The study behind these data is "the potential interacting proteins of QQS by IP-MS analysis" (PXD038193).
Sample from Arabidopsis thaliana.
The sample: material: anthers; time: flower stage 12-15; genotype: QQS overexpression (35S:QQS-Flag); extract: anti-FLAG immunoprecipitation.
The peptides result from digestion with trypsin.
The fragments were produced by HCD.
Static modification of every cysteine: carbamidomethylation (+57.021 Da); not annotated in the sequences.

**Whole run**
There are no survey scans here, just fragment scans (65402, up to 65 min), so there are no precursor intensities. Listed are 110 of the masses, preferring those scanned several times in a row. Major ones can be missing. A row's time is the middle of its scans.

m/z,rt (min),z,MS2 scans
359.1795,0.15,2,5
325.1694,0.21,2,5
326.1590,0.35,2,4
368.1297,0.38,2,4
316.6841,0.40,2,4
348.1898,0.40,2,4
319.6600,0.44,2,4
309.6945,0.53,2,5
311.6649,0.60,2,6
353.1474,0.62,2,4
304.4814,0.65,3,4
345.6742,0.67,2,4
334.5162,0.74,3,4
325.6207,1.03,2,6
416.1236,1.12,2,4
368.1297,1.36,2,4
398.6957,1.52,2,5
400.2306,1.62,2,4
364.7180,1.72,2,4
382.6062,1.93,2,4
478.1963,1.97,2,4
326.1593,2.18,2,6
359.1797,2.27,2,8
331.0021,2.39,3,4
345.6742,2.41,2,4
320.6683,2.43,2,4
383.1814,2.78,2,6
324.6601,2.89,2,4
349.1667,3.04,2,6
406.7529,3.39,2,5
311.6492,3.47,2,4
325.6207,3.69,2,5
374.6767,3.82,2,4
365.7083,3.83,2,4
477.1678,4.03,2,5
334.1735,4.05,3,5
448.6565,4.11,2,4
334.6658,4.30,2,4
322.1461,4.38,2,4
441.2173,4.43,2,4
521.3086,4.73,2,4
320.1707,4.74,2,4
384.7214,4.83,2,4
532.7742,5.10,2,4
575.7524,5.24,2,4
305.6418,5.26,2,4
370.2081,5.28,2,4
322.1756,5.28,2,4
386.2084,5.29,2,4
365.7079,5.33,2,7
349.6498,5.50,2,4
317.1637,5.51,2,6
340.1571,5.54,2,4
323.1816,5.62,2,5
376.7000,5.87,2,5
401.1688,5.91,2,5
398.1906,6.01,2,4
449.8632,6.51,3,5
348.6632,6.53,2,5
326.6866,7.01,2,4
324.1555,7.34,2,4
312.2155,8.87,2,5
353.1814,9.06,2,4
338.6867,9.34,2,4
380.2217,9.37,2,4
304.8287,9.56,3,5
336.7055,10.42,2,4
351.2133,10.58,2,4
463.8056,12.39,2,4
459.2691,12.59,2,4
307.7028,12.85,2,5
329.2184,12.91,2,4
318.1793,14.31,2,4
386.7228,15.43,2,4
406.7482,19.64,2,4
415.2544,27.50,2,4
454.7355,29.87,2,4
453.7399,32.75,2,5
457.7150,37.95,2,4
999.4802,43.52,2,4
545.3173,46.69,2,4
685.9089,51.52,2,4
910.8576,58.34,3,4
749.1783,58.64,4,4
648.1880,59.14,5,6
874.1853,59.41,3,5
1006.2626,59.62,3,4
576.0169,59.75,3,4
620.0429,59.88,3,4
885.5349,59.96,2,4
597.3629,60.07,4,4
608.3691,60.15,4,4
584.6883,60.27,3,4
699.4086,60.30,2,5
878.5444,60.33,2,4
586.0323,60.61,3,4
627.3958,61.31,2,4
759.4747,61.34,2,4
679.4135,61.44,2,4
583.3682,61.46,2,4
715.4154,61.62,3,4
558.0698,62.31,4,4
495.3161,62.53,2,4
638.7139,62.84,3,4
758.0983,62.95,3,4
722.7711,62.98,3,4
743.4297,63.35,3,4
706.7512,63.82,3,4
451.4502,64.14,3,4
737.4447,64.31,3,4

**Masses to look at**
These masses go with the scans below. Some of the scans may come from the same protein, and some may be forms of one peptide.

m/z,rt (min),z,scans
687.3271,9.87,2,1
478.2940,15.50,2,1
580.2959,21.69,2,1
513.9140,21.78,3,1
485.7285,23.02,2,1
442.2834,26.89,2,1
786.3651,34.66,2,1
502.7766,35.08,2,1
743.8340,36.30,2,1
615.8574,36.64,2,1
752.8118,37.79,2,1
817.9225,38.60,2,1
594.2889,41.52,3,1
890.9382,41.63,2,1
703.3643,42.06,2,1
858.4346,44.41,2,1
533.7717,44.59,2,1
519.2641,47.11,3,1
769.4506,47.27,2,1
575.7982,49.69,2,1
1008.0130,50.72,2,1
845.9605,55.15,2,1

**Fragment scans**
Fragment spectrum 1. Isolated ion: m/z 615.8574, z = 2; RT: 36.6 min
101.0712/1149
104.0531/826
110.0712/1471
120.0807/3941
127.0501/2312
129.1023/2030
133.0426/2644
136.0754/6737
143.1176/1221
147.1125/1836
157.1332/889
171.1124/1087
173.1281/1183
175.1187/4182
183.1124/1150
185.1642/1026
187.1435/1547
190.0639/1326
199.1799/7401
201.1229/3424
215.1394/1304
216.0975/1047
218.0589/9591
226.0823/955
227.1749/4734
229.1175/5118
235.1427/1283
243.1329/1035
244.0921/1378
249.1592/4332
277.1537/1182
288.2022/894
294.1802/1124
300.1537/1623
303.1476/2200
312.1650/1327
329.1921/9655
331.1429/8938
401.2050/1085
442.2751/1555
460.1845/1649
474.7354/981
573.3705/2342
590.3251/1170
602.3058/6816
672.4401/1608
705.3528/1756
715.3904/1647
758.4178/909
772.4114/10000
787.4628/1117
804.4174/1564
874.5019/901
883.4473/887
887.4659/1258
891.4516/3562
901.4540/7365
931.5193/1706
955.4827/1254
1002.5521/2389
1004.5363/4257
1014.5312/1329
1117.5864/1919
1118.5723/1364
Fragment annotation: {"y1 +R": 175.1187, "y5": 590.3251, "y6 +D": 705.3528, "y7 +V": 804.4174, "y8 +S": 891.4516, "y9 +L": 1004.5363, "b2 +LI": 227.1749, "a2": 199.1799}
Leading candidate: LILSVDNTLSR (99%)
Probable co-eluting peptide: CGLEGICIPGR [z=2] - b2 218.0589, y3 329.1921, b3 331.1429, y4 442.2751, b4 460.1845, y5 602.3058, y6 715.3904, y7 772.4114, y8 901.4540

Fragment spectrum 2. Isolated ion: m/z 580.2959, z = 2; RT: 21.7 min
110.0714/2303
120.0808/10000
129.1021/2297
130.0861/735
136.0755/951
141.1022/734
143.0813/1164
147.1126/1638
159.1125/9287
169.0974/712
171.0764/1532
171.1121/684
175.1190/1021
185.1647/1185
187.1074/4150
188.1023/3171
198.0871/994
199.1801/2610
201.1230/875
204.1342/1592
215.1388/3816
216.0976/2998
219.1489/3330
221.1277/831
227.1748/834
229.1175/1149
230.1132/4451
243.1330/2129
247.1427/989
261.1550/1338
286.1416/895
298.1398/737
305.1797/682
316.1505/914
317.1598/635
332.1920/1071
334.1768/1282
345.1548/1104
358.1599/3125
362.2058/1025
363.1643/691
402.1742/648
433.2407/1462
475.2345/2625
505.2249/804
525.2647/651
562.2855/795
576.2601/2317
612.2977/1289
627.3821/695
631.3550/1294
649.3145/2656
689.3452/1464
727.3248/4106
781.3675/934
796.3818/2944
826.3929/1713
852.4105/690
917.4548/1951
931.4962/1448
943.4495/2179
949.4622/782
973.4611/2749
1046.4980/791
Fragment annotation: {"y1 +K": 147.1126, "y2 +N": 261.1550, "y4 +DE": 505.2249, "y5 +A": 576.2601, "y6 +I": 689.3452, "y8 +DL": 917.4548, "y9 +E": 1046.4980, "b2 +IE": 243.1330, "b3 +D": 358.1599, "y1-H2O": 129.1021, "y1-NH3": 130.0861, "a2": 215.1388}
Leading candidate: IEDLIADENK (99%)

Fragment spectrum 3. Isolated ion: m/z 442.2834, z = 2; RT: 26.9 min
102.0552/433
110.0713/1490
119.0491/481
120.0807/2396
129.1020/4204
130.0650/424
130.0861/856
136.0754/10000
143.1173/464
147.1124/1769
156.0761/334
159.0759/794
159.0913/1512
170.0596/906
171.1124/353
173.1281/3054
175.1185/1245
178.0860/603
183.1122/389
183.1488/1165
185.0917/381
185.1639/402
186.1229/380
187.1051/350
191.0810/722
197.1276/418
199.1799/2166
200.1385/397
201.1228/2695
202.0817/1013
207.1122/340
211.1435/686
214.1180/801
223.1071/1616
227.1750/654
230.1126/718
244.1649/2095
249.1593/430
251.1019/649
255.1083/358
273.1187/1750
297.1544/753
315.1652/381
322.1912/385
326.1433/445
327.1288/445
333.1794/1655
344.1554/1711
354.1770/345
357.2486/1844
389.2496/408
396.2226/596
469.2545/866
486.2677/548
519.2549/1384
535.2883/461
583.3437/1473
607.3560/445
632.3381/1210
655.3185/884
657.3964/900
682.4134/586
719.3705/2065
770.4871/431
Fragment annotation: {"y1 +K": 147.1124, "y2 +P": 244.1649, "y6": 657.3964, "b2 +IL": 227.1750, "y1-H2O": 129.1020, "y1-NH3": 130.0861, "a2": 199.1799}
Leading candidate: ILNVTVPK (90%)

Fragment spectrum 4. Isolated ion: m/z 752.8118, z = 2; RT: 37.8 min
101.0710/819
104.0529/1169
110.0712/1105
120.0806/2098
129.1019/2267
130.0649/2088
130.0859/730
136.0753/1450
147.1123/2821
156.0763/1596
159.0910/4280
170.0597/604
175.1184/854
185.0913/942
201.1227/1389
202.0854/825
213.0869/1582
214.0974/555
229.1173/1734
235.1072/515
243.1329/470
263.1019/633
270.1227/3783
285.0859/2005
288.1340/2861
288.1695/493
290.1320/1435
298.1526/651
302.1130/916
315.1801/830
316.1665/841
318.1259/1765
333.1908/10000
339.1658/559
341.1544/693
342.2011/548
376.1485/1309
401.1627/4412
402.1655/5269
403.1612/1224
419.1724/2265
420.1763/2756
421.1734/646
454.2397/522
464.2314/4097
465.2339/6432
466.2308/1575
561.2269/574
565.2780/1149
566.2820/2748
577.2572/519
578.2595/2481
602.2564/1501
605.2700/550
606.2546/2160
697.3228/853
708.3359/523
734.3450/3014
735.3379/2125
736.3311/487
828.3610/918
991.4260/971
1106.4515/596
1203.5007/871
Fragment annotation: {"y1 +H": 156.0763, "y3 +QG": 341.1544, "y4 +L": 454.2397, "y6 +EN": 697.3228, "y7 +M": 828.3610, "y8 +Y": 991.4260, "y9 +D": 1106.4515, "y10 +P": 1203.5007, "y10²⁺": 602.2564, "b2 +WD": 302.1130, "imm Q": 101.0710, "imm M": 104.0529, "imm H": 110.0712, "imm Y": 136.0753, "imm W": 159.0910}
Leading candidate: WDPDYMENLQGH (99%)

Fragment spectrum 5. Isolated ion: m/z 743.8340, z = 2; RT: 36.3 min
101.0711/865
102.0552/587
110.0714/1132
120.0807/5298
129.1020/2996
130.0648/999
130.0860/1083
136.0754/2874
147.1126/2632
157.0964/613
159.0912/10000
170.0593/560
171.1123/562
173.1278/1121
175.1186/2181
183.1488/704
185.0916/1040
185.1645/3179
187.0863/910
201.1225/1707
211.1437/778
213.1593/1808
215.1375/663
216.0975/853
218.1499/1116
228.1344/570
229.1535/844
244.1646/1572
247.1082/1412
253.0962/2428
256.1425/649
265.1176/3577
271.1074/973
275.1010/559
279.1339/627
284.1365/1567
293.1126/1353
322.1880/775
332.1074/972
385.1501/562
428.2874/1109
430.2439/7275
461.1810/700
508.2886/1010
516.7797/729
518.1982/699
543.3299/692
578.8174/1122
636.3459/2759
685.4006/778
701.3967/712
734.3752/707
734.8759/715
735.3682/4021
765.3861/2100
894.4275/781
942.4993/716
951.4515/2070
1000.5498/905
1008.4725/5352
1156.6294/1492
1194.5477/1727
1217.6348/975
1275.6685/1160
Fragment annotation: {"y1 +R": 175.1186, "y2 +F": 322.1880, "y4 +SV": 508.2886, "y6 +GA": 636.3459, "y7 +E": 765.3861, "y8 +E": 894.4275, "y9 +G": 951.4515, "y10 +G": 1008.4725, "y11 +W": 1194.5477, "b2 +EY": 293.1126, "b2-H2O": 275.1010, "b3-H2O": 461.1810, "b4-H2O": 518.1982, "a1": 102.0552, "a2": 265.1176, "internal GAS": 216.0975, "imm F": 120.0807, "imm Y": 136.0754, "imm W": 159.0912}
Leading candidate: EYWGGEEGASVFR (99%)

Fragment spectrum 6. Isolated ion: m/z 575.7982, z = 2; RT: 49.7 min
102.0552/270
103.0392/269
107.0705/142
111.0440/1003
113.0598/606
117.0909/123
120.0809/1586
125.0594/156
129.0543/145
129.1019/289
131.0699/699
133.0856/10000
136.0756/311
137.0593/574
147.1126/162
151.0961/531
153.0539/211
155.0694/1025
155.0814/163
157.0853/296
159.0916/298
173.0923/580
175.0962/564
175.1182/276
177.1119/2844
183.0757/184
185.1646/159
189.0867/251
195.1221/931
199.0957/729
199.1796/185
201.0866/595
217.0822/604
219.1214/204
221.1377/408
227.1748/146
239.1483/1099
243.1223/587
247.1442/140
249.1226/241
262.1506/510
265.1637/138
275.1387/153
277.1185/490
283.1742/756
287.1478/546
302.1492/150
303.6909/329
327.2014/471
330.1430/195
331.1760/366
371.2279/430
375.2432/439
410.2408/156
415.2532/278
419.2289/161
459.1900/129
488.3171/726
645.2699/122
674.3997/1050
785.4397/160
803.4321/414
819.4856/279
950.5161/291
Fragment annotation: {"y1 +R": 175.1182, "y2 +S": 262.1506, "y4 +LI": 488.3171, "y5 +W": 674.3997, "y6 +E": 803.4321, "y7 +F": 950.5161, "b2 +EA": 201.0866, "y6-H2O": 785.4397, "b2-H2O": 183.0757, "b3-H2O": 330.1430, "b4-H2O": 459.1900, "b5-H2O": 645.2699, "a1": 102.0552, "a2": 173.0923, "imm F": 120.0809, "imm W": 159.0916}
Leading candidate: EAFEWLISR (99%)

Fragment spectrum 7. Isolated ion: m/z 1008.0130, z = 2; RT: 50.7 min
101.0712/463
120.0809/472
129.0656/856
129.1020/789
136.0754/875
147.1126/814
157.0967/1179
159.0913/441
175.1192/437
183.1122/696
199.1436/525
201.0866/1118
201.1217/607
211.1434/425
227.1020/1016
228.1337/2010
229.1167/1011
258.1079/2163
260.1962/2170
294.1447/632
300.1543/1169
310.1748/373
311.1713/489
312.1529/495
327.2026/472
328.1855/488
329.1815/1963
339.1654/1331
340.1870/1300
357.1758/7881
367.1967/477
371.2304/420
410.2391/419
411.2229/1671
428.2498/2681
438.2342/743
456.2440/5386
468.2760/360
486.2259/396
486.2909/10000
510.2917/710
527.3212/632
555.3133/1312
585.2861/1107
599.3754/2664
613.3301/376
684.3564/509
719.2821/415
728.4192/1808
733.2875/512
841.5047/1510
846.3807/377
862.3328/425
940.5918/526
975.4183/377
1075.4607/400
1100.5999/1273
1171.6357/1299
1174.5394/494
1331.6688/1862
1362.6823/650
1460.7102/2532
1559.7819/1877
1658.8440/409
Fragment annotation: {"y1 +K": 147.1126, "y2 +L": 260.1962, "y4 +PE": 486.2909, "y5 +L": 599.3754, "y6 +E": 728.4192, "y7 +I": 841.5047, "y9 +CV": 1100.5999, "y10 +A": 1171.6357, "y11 +C": 1331.6688, "y12 +E": 1460.7102, "y13 +V": 1559.7819, "y14 +V": 1658.8440, "b2 +VG": 157.0967, "b3 +A": 228.1337, "b4 +E": 357.1758, "b5 +V": 456.2440, "b6 +V": 555.3133, "b7 +E": 684.3564, "b10 +CAC": 1075.4607, "y3-H2O": 371.2304, "y4-H2O": 468.2760, "b4-H2O": 339.1654, "b5-H2O": 438.2342, "a2": 129.1020, "a4": 329.1815, "a5": 428.2498, "a6": 527.3212, "internal GA-CO": 101.0712, "internal GA": 129.0656, "internal VV": 199.1436, "internal AE": 201.0866, "internal EV-CO": 201.1217, "internal LP": 211.1434, "internal PE": 227.1020, "internal EV": 229.1167, "internal GAE": 258.1079, "internal AEV": 300.1543, "internal EVV-H2O": 310.1748, "internal EVV": 328.1855, "internal ELP": 340.1870}
Leading candidate: VGAEVVECACVIELPELK (99%)

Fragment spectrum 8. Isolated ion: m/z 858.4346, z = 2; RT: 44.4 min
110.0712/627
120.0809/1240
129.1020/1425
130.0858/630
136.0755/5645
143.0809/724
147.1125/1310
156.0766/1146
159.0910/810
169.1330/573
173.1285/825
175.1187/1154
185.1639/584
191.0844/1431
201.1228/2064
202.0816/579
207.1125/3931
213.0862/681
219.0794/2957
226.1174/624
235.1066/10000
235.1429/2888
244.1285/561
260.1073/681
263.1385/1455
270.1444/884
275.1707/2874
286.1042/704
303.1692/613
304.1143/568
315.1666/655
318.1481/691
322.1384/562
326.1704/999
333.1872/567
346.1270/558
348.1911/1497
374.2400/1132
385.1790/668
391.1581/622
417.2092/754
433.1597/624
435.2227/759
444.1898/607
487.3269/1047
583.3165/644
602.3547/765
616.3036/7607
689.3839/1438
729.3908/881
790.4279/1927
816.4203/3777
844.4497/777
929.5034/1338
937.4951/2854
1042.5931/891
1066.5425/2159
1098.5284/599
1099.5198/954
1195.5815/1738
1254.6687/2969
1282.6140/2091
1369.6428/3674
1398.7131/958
Fragment annotation: {"y1 +R": 175.1187, "y3 +TG": 333.1872, "y6 +PGE": 616.3036, "y7 +I": 729.3908, "y8 +S": 816.4203, "y9 +I": 929.5034, "y10 +L": 1042.5931, "y12 +PD": 1254.6687, "y14 +GS": 1398.7131, "b2 +SM": 219.0794, "b3 +V": 318.1481, "b5-H2O": 444.1898, "a2": 191.0844, "internal VGS-H2O": 226.1174, "internal VGS": 244.1285, "internal PDL": 326.1704}
Leading candidate: SMVGSPDLISIPGETGR (99%)

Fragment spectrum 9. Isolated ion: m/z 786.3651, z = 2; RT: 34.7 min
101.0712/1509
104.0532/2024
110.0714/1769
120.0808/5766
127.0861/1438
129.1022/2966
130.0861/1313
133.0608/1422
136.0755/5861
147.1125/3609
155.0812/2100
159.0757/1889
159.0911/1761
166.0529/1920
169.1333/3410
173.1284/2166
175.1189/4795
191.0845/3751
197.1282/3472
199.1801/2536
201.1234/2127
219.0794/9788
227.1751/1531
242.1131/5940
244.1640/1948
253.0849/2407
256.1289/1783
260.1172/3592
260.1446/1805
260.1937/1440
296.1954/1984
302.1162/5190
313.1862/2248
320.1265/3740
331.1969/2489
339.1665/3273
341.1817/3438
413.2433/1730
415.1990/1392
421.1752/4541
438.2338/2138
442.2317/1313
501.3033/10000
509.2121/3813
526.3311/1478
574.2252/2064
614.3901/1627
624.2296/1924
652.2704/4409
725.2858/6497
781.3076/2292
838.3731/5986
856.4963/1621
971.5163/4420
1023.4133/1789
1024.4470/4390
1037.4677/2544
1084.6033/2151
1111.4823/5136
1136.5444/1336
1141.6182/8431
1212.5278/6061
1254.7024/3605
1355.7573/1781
Fragment annotation: {"y1 +R": 175.1189, "y4 +SSC": 509.2121, "y6 +TD": 725.2858, "y7 +I": 838.3731, "y8 +W": 1024.4470, "y9 +S": 1111.4823, "y10 +T": 1212.5278, "b2 +TG": 159.0757, "b3-H2O": 242.1131, "b4-H2O": 341.1817, "b5-H2O": 442.2317, "imm W": 159.0911}
Leading candidate: TGTVTSWITDSSCR selected as M+1 (99%)

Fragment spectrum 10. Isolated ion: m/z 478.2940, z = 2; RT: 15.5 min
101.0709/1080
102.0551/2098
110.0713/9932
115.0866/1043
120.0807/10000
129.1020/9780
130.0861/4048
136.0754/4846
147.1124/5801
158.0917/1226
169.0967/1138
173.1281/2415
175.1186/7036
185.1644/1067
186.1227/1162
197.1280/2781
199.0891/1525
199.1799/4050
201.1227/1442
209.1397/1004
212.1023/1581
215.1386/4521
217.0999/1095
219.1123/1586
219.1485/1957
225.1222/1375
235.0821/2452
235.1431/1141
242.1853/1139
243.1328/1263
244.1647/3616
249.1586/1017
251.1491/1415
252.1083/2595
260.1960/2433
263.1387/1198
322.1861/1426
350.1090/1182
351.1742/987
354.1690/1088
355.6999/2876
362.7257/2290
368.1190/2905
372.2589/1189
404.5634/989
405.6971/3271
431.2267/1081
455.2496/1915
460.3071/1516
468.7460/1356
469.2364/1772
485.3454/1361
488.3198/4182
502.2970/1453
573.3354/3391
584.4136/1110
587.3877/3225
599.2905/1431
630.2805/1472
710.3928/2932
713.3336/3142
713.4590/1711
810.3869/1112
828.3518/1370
Fragment annotation: {"y1 +K": 147.1124, "y2 +P": 244.1647, "y3 +K": 372.2589, "y4 +L": 485.3454, "y5 +V": 584.4136, "y6 +E": 713.4590, "b2 +EI": 243.1328, "y1-H2O": 129.1020, "y1-NH3": 130.0861, "b2-H2O": 225.1222, "b3-H2O": 354.1690, "a1": 102.0551, "a2": 215.1386}
Leading candidate: EIEVLKPK (99%)

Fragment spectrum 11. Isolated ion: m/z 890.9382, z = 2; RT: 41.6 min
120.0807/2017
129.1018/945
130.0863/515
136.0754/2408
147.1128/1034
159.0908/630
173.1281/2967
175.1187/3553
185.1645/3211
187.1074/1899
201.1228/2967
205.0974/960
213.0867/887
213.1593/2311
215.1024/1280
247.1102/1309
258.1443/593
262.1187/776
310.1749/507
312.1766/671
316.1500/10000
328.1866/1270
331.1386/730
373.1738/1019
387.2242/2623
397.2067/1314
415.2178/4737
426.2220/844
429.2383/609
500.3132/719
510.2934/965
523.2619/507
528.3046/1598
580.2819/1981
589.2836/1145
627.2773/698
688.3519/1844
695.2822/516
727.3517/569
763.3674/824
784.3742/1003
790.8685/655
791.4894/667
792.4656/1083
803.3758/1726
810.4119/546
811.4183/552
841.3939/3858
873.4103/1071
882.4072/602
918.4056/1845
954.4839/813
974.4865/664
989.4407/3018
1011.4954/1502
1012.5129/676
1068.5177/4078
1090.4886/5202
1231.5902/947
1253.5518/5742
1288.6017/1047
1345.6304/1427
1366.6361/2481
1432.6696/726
Fragment annotation: {"y1 +R": 175.1187, "y2 +H": 312.1766, "y3 +N": 426.2220, "y4 +Y": 589.2836, "y5 +V": 688.3519, "y6 +D": 803.3758, "y7 +D": 918.4056, "y8 +A": 989.4407, "y9 +T": 1090.4886, "y10 +Y": 1253.5518, "y10²⁺": 627.2773, "y11 +L": 1366.6361, "y13²⁺ +DV": 790.8685, "b2 +SL": 201.1228, "b3 +D": 316.1500, "b4 +V": 415.2178, "b5 +L": 528.3046, "b4-H2O": 397.2067, "b5-H2O": 510.2934, "a2": 173.1281, "a4": 387.2242, "prec-NH3²⁺": 882.4072, "internal VL-CO": 185.1645, "internal DV-CO": 187.1074, "internal VL": 213.1593, "internal DV": 215.1024, "internal LDV": 328.1866, "imm Y": 136.0754}
Leading candidate: SLDVLYTADDVYNHR (90%)

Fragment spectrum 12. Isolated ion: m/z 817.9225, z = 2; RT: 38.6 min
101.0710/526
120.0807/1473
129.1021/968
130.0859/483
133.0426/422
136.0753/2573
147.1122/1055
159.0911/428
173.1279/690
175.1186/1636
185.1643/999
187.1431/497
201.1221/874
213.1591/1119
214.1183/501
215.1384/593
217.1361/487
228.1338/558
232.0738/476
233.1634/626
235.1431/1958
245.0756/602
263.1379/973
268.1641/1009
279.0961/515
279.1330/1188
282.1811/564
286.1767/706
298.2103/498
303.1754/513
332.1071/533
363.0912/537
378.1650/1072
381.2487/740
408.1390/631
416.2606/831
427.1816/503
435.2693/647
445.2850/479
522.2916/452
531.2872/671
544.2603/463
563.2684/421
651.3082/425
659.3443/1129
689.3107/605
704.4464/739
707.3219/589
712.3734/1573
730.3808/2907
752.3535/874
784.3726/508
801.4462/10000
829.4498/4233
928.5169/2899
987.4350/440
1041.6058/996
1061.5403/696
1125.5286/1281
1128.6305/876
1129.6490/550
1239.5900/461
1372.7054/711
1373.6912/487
Fragment annotation: {"y1 +R": 175.1186, "y2 +Q": 303.1754, "y3 +L": 416.2606, "y4 +D": 531.2872, "y5 +Q": 659.3443, "y6 +A": 730.3808, "y7 +V": 829.4498, "y8 +V": 928.5169, "y9 +L": 1041.6058, "y10 +S": 1128.6305, "y12 +DE": 1372.7054, "b2 +VY": 263.1379, "b3 +D": 378.1650, "b6 +ESL": 707.3219, "y6-H2O": 712.3734, "b6-H2O": 689.3107, "a2": 235.1431, "internal SL-CO": 173.1279, "internal LV-CO": 185.1643, "internal SL": 201.1221, "internal LV": 213.1591, "internal DE": 245.0756, "internal YD": 279.0961, "internal DES": 332.1071, "internal YDE": 408.1390, "imm Q": 101.0710, "imm Y": 136.0753}
Leading candidate: VYDESLVVAQDLQR (99%)

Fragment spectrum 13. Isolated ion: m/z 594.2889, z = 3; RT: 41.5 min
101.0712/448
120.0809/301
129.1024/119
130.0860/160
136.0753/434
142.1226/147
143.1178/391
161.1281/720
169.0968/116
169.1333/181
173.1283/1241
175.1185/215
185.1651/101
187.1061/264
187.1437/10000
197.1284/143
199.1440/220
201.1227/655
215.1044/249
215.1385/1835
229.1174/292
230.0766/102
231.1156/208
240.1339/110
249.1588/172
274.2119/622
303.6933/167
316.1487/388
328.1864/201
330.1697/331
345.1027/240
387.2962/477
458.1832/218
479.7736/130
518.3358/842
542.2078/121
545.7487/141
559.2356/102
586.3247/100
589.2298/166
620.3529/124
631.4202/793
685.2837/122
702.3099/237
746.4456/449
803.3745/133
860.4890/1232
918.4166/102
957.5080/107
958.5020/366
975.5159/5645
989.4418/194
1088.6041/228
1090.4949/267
The same neutral mass as scan 11, at another charge and at about the same time. Shared peaks include that scan's b2, b3, y1, y6, y7, y8 and y9.
Fragment annotation: {"y1 +R": 175.1185, "y6": 803.3745, "y7 +D": 918.4166, "y8 +A": 989.4418, "y9 +T": 1090.4949, "y9²⁺": 545.7487, "b2 +SL": 201.1227, "b3 +D": 316.1487, "a2": 173.1283, "imm Y": 136.0753}
Leading candidate: SLDVLYTADDVYNHR (90%)

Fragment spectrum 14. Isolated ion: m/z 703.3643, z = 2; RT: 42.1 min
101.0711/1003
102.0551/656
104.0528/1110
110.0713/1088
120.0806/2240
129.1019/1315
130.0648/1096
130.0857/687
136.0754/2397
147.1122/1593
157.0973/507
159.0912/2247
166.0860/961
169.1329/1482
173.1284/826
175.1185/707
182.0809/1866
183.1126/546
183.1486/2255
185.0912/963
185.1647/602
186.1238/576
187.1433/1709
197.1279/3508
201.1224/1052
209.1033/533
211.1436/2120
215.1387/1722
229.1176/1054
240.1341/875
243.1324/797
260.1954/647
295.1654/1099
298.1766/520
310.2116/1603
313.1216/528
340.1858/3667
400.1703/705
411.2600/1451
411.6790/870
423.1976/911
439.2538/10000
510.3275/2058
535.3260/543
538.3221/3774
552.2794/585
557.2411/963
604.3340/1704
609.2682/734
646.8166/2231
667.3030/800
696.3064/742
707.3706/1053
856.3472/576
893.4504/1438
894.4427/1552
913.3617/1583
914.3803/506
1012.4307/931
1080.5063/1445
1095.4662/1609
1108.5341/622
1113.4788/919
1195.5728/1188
Fragment annotation: {"y1 +K": 147.1122, "y2 +L": 260.1954, "y4 +QF": 535.3260, "y6 +GD": 707.3706, "y7 +W": 893.4504, "y9 +SQ": 1108.5341, "y10 +S": 1195.5728, "y11²⁺ +P": 646.8166, "b2 +LP": 211.1436, "b3 +S": 298.1766, "y1-H2O": 129.1019, "y1-NH3": 130.0857, "a2": 183.1486, "imm Q": 101.0711, "imm F": 120.0806, "imm W": 159.0912}
Leading candidate: LPSSQWGDQFLK (90%)

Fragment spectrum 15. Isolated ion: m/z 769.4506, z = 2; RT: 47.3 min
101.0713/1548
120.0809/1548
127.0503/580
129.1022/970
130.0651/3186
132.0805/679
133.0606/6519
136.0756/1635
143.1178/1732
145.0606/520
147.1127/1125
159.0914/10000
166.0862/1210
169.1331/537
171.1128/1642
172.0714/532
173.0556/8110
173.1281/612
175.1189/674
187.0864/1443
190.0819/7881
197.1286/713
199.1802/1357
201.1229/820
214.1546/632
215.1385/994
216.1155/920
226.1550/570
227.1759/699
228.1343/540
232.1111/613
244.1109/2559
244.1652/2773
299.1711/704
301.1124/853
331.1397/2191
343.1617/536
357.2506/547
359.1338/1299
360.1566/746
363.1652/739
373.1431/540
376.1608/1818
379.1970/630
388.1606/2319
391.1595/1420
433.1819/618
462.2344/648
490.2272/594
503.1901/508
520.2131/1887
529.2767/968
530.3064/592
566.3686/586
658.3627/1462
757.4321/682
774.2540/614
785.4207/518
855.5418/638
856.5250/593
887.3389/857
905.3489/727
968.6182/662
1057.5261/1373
Fragment annotation: {"y1 +K": 147.1127, "y2 +P": 244.1652, "y3 +I": 357.2506, "y9": 968.6182, "b2 +AV": 171.1128, "b3 +Q": 299.1711, "y1-H2O": 129.1022, "y2-H2O": 226.1550, "a2": 143.1178, "imm Q": 101.0713}
Leading candidate: AVQGDVLTAVQVIPK (90%)

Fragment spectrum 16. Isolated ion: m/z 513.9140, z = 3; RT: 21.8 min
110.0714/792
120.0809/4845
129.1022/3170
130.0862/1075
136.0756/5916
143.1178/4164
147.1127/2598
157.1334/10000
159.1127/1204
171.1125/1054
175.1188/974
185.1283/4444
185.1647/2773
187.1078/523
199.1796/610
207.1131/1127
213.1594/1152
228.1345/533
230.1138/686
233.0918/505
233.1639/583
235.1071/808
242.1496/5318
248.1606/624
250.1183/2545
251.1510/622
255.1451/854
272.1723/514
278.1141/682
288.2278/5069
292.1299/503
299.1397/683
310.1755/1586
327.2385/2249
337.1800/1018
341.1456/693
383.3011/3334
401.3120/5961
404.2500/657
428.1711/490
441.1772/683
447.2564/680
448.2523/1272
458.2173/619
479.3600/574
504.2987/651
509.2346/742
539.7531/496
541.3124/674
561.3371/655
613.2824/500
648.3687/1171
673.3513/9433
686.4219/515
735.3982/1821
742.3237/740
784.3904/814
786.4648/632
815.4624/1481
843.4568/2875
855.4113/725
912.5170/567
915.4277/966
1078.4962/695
Fragment annotation: {"y1 +K": 147.1127, "y2 +T": 248.1606, "y4 +GV": 404.2500, "y5 +H": 541.3124, "y7 +NE": 784.3904, "y8 +M": 915.4277, "y8²⁺": 458.2173, "y9 +Y": 1078.4962, "y9²⁺": 539.7531, "b2 +AL": 185.1283, "y1-H2O": 129.1022, "y1-NH3": 130.0862, "a2": 157.1334, "internal NYY": 441.1772, "imm H": 110.0714, "imm Y": 136.0756}
Leading candidate: ALNYYMNEHGVTK (99%)

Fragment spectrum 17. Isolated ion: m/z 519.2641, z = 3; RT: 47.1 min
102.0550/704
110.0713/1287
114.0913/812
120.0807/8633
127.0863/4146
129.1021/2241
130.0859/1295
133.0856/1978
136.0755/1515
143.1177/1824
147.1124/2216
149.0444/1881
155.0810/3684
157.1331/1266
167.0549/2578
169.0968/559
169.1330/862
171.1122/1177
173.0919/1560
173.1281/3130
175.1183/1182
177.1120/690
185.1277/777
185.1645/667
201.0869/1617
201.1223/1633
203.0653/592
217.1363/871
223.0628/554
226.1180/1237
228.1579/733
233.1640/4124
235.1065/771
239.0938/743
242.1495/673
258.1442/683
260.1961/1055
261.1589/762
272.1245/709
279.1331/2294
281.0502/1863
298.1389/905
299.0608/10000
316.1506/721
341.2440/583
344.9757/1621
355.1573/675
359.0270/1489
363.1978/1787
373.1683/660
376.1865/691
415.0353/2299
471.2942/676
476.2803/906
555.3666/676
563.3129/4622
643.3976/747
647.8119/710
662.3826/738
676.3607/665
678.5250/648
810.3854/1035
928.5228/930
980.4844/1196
Fragment annotation: {"y1 +K": 147.1124, "y6": 810.3854, "y8 +GL": 980.4844, "b2 +FL": 261.1589, "b3 +D": 376.1865, "y1-H2O": 129.1021, "y1-NH3": 130.0859, "y2-H2O": 258.1442, "a2": 233.1640, "internal LDS-H2O": 298.1389, "internal LDS": 316.1506, "internal DSLG": 373.1683, "imm E": 102.0550, "imm H": 110.0713, "imm F": 120.0807, "imm Y": 136.0755}
Leading candidate: FLDSLGLSYHFEK (70%)

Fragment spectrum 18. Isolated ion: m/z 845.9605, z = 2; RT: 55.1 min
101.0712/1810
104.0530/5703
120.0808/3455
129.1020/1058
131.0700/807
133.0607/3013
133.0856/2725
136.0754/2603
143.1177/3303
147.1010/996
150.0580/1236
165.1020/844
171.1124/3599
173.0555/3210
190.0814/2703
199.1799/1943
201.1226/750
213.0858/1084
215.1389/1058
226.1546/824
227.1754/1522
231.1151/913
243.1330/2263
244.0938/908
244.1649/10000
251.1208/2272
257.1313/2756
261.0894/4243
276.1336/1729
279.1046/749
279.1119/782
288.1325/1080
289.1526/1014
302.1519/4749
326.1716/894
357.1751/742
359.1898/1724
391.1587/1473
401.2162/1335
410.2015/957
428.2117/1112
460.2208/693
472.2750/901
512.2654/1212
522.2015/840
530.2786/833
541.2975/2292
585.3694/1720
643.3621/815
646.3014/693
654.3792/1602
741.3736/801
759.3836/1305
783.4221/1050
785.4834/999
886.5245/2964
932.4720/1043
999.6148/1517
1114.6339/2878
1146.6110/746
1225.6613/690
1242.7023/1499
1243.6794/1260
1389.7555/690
Fragment annotation: {"y2 +PK": 244.1649, "y3 +D": 359.1898, "y4 +L": 472.2750, "y5 +L": 585.3694, "y7 +TV": 785.4834, "y8 +T": 886.5245, "y9 +I": 999.6148, "y10 +D": 1114.6339, "y11 +Q": 1242.7023, "y12 +F": 1389.7555, "b2 +GI": 171.1124, "b3 +M": 302.1519, "y1-H2O": 129.1020, "y2-H2O": 226.1546, "y11-NH3": 1225.6613, "a2": 143.1177, "internal LL-CO": 199.1799, "internal TV": 201.1226, "internal DP": 213.0858, "internal IT": 215.1389, "internal LL": 227.1754, "internal QD": 244.0938, "internal FQ": 276.1336, "internal LDP": 326.1716, "internal QDI": 357.1751, "internal FQD": 391.1587, "internal MFQD": 522.2015, "imm Q": 101.0712, "imm M": 104.0530, "imm F": 120.0808}
Leading candidate: GIMFQDITTVLLDPK (99%)

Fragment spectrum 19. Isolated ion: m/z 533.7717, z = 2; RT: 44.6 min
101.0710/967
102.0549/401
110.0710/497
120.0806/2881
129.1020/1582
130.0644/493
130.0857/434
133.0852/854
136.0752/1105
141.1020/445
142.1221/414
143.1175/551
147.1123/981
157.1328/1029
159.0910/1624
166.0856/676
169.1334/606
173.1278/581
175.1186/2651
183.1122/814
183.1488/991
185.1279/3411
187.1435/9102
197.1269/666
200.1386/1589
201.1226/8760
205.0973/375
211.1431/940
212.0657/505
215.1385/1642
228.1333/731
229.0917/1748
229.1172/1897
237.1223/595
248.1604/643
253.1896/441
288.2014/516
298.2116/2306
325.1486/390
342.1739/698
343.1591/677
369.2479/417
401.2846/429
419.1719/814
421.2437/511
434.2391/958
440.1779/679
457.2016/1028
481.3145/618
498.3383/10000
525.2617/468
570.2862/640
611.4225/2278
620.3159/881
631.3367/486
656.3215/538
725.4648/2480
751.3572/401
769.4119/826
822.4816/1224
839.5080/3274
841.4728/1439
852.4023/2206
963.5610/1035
Fragment annotation: {"y1 +K": 147.1123, "y2 +T": 248.1604, "y3 +W": 434.2391, "y4 +W": 620.3159, "y5 +M": 751.3572, "y6 +T": 852.4023, "b2 +TI": 215.1385, "y1-H2O": 129.1020, "y1-NH3": 130.0857, "b2-H2O": 197.1269, "a2": 187.1435, "prec-NH3²⁺": 525.2617, "internal TMW": 419.1719, "imm W": 159.0910}
Leading candidate: TITMWWTK (99%)
Probable co-eluting peptide: DLNNLPLLR [z=2] - y1 175.1186, b2 229.1172, y2 288.2014, b3 343.1591, y3 401.2846, b4 457.2016, y4 498.3383, b5 570.2862, y5 611.4225, y6 725.4648, y7 839.5080

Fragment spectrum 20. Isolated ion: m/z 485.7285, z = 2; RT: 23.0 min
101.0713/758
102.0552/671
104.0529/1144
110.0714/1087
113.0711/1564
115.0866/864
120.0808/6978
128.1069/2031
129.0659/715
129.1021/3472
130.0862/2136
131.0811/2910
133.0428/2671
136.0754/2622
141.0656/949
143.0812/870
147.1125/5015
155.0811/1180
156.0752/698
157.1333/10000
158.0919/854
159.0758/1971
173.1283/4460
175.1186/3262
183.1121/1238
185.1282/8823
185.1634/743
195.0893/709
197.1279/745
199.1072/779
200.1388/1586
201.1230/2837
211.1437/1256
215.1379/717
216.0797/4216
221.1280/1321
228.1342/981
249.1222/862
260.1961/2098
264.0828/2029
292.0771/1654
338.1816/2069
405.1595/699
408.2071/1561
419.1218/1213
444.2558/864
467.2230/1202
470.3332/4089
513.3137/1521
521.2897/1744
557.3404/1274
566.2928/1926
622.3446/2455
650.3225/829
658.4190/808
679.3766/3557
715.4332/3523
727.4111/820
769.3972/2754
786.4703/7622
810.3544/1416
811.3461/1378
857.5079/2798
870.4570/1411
Fragment annotation: {"y1 +R": 175.1186, "y2 +Y": 338.1816, "y3 +E": 467.2230, "y4 +V": 566.2928, "y5 +L": 679.3766, "b2 +CM": 292.0771, "b3 +L": 405.1595, "y1-NH3": 158.0919, "a1": 133.0428, "a2": 264.0828, "imm E": 102.0552, "imm M": 104.0529, "imm Y": 136.0754}
Leading candidate: CMLVEYR (75%)

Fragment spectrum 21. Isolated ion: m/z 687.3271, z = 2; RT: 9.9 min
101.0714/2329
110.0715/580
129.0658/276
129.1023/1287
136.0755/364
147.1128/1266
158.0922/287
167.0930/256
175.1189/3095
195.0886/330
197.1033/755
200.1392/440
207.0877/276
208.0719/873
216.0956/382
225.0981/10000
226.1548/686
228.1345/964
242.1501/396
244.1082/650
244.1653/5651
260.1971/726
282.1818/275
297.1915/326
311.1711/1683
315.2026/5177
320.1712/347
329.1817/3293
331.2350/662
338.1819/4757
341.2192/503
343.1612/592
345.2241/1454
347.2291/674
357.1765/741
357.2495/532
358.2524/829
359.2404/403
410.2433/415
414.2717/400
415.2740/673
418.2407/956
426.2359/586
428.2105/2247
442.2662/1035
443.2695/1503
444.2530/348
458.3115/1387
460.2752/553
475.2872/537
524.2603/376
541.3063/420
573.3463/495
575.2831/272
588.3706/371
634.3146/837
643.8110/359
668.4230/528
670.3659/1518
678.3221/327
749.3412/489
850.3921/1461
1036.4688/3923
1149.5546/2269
Fragment annotation: {"y1 +R": 175.1189, "y3 +KD": 418.2407, "y5 +TD": 634.3146, "y6 +D": 749.3412, "y7 +T": 850.3921, "y8 +W": 1036.4688, "y9 +I": 1149.5546, "y9²⁺": 575.2831, "y10²⁺ +H": 643.8110, "b2 +SH": 225.0981, "b3 +I": 338.1819, "b4 +W": 524.2603, "y1-NH3": 158.0922, "b2-H2O": 207.0877, "b3-H2O": 320.1712, "a2": 197.1033, "prec-H2O²⁺": 678.3221, "imm H": 110.0715}
Leading candidate: SHIWTDTDKDR (99%)

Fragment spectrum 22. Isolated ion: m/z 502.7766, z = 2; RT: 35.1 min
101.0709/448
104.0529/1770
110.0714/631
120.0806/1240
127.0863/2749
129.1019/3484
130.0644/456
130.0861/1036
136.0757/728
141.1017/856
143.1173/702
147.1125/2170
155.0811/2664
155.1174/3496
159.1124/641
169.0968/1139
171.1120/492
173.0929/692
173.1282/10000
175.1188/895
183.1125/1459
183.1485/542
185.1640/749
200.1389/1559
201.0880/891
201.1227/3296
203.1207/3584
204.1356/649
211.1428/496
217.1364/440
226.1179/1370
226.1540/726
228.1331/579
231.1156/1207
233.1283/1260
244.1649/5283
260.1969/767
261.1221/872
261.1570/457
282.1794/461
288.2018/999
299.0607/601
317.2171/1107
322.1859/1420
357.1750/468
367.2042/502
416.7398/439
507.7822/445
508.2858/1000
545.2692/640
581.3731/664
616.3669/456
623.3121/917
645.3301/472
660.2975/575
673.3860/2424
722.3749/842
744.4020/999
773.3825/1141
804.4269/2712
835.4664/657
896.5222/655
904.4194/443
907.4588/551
Fragment annotation: {"y1 +K": 147.1125, "y2 +G": 204.1356, "y3 +I": 317.2171, "y6 +LGE": 616.3669, "y7 +G": 673.3860, "y8 +M": 804.4269, "b2 +SI": 201.1227, "y1-H2O": 129.1019, "y1-NH3": 130.0861, "b2-H2O": 183.1125, "a2": 173.1282, "internal GLG": 228.1331, "internal GLGE": 357.1750, "imm M": 104.0529}
Leading candidate: SIMGLGEIGK (99%)

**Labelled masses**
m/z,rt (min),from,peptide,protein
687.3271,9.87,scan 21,SHIWTDTDKDR,GSH1
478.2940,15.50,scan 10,EIEVLKPK,BS
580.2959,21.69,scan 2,IEDLIADENK,BS
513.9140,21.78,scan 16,ALNYYMNEHGVTK,BS
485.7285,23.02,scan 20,CMLVEYR (uncertain),"APT3, if the peptide is right"
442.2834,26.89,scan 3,ILNVTVPK,CYP71
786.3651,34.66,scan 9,TGTVTSWITDSSCR selected as M+1,GH3.17
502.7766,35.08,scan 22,SIMGLGEIGK,BS
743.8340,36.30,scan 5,EYWGGEEGASVFR,AIR9
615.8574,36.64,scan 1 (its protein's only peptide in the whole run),LILSVDNTLSR,PATL6 (rests on one peptide)
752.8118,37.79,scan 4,WDPDYMENLQGH,BS
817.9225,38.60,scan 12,VYDESLVVAQDLQR,CYP71
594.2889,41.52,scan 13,SLDVLYTADDVYNHR,BS
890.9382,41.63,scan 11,SLDVLYTADDVYNHR,BS
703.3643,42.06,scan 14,LPSSQWGDQFLK,BS
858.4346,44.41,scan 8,SMVGSPDLISIPGETGR,AIR9
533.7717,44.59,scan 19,TITMWWTK,BS
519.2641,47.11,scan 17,FLDSLGLSYHFEK (uncertain),"BS, if the peptide is right"
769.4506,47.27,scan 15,AVQGDVLTAVQVIPK,AIR9
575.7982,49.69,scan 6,EAFEWLISR,BS
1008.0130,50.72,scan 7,VGAEVVECACVIELPELK,APT3
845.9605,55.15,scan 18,GIMFQDITTVLLDPK,APT3

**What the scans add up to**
- Scans 2, 4, 6, 10, 11, 13, 14, 16, 19 and 22: 9 peptides of Alpha-barbatene synthase (BS, Q4KSH9). These scans cover residues 18-29, 43-50, 100-109, 254-261, 332-343, 420-429, 431-439, 471-483 and 525-539 of its 557 residues. Scan 17 may belong here too.
- Scans 3 and 12: 2 peptides of Peptidyl-prolyl cis-trans isomerase CYP71 (CYP71, Q8W4D0). These scans cover residues 296-309 and 623-630 of its 631 residues.
- Scans 5, 8 and 15: 3 peptides of 187-kDa microtubule-associated protein AIR9 (AIR9, F4IIU4). These scans cover residues 1009-1021, 1386-1400 and 1520-1536 of its 1708 residues.
- Scans 7 and 18: 2 peptides of Adenine phosphoribosyltransferase 3 (APT3, Q9SUW2). These scans cover residues 29-43 and 149-166 of its 183 residues. Scan 20 may belong here too.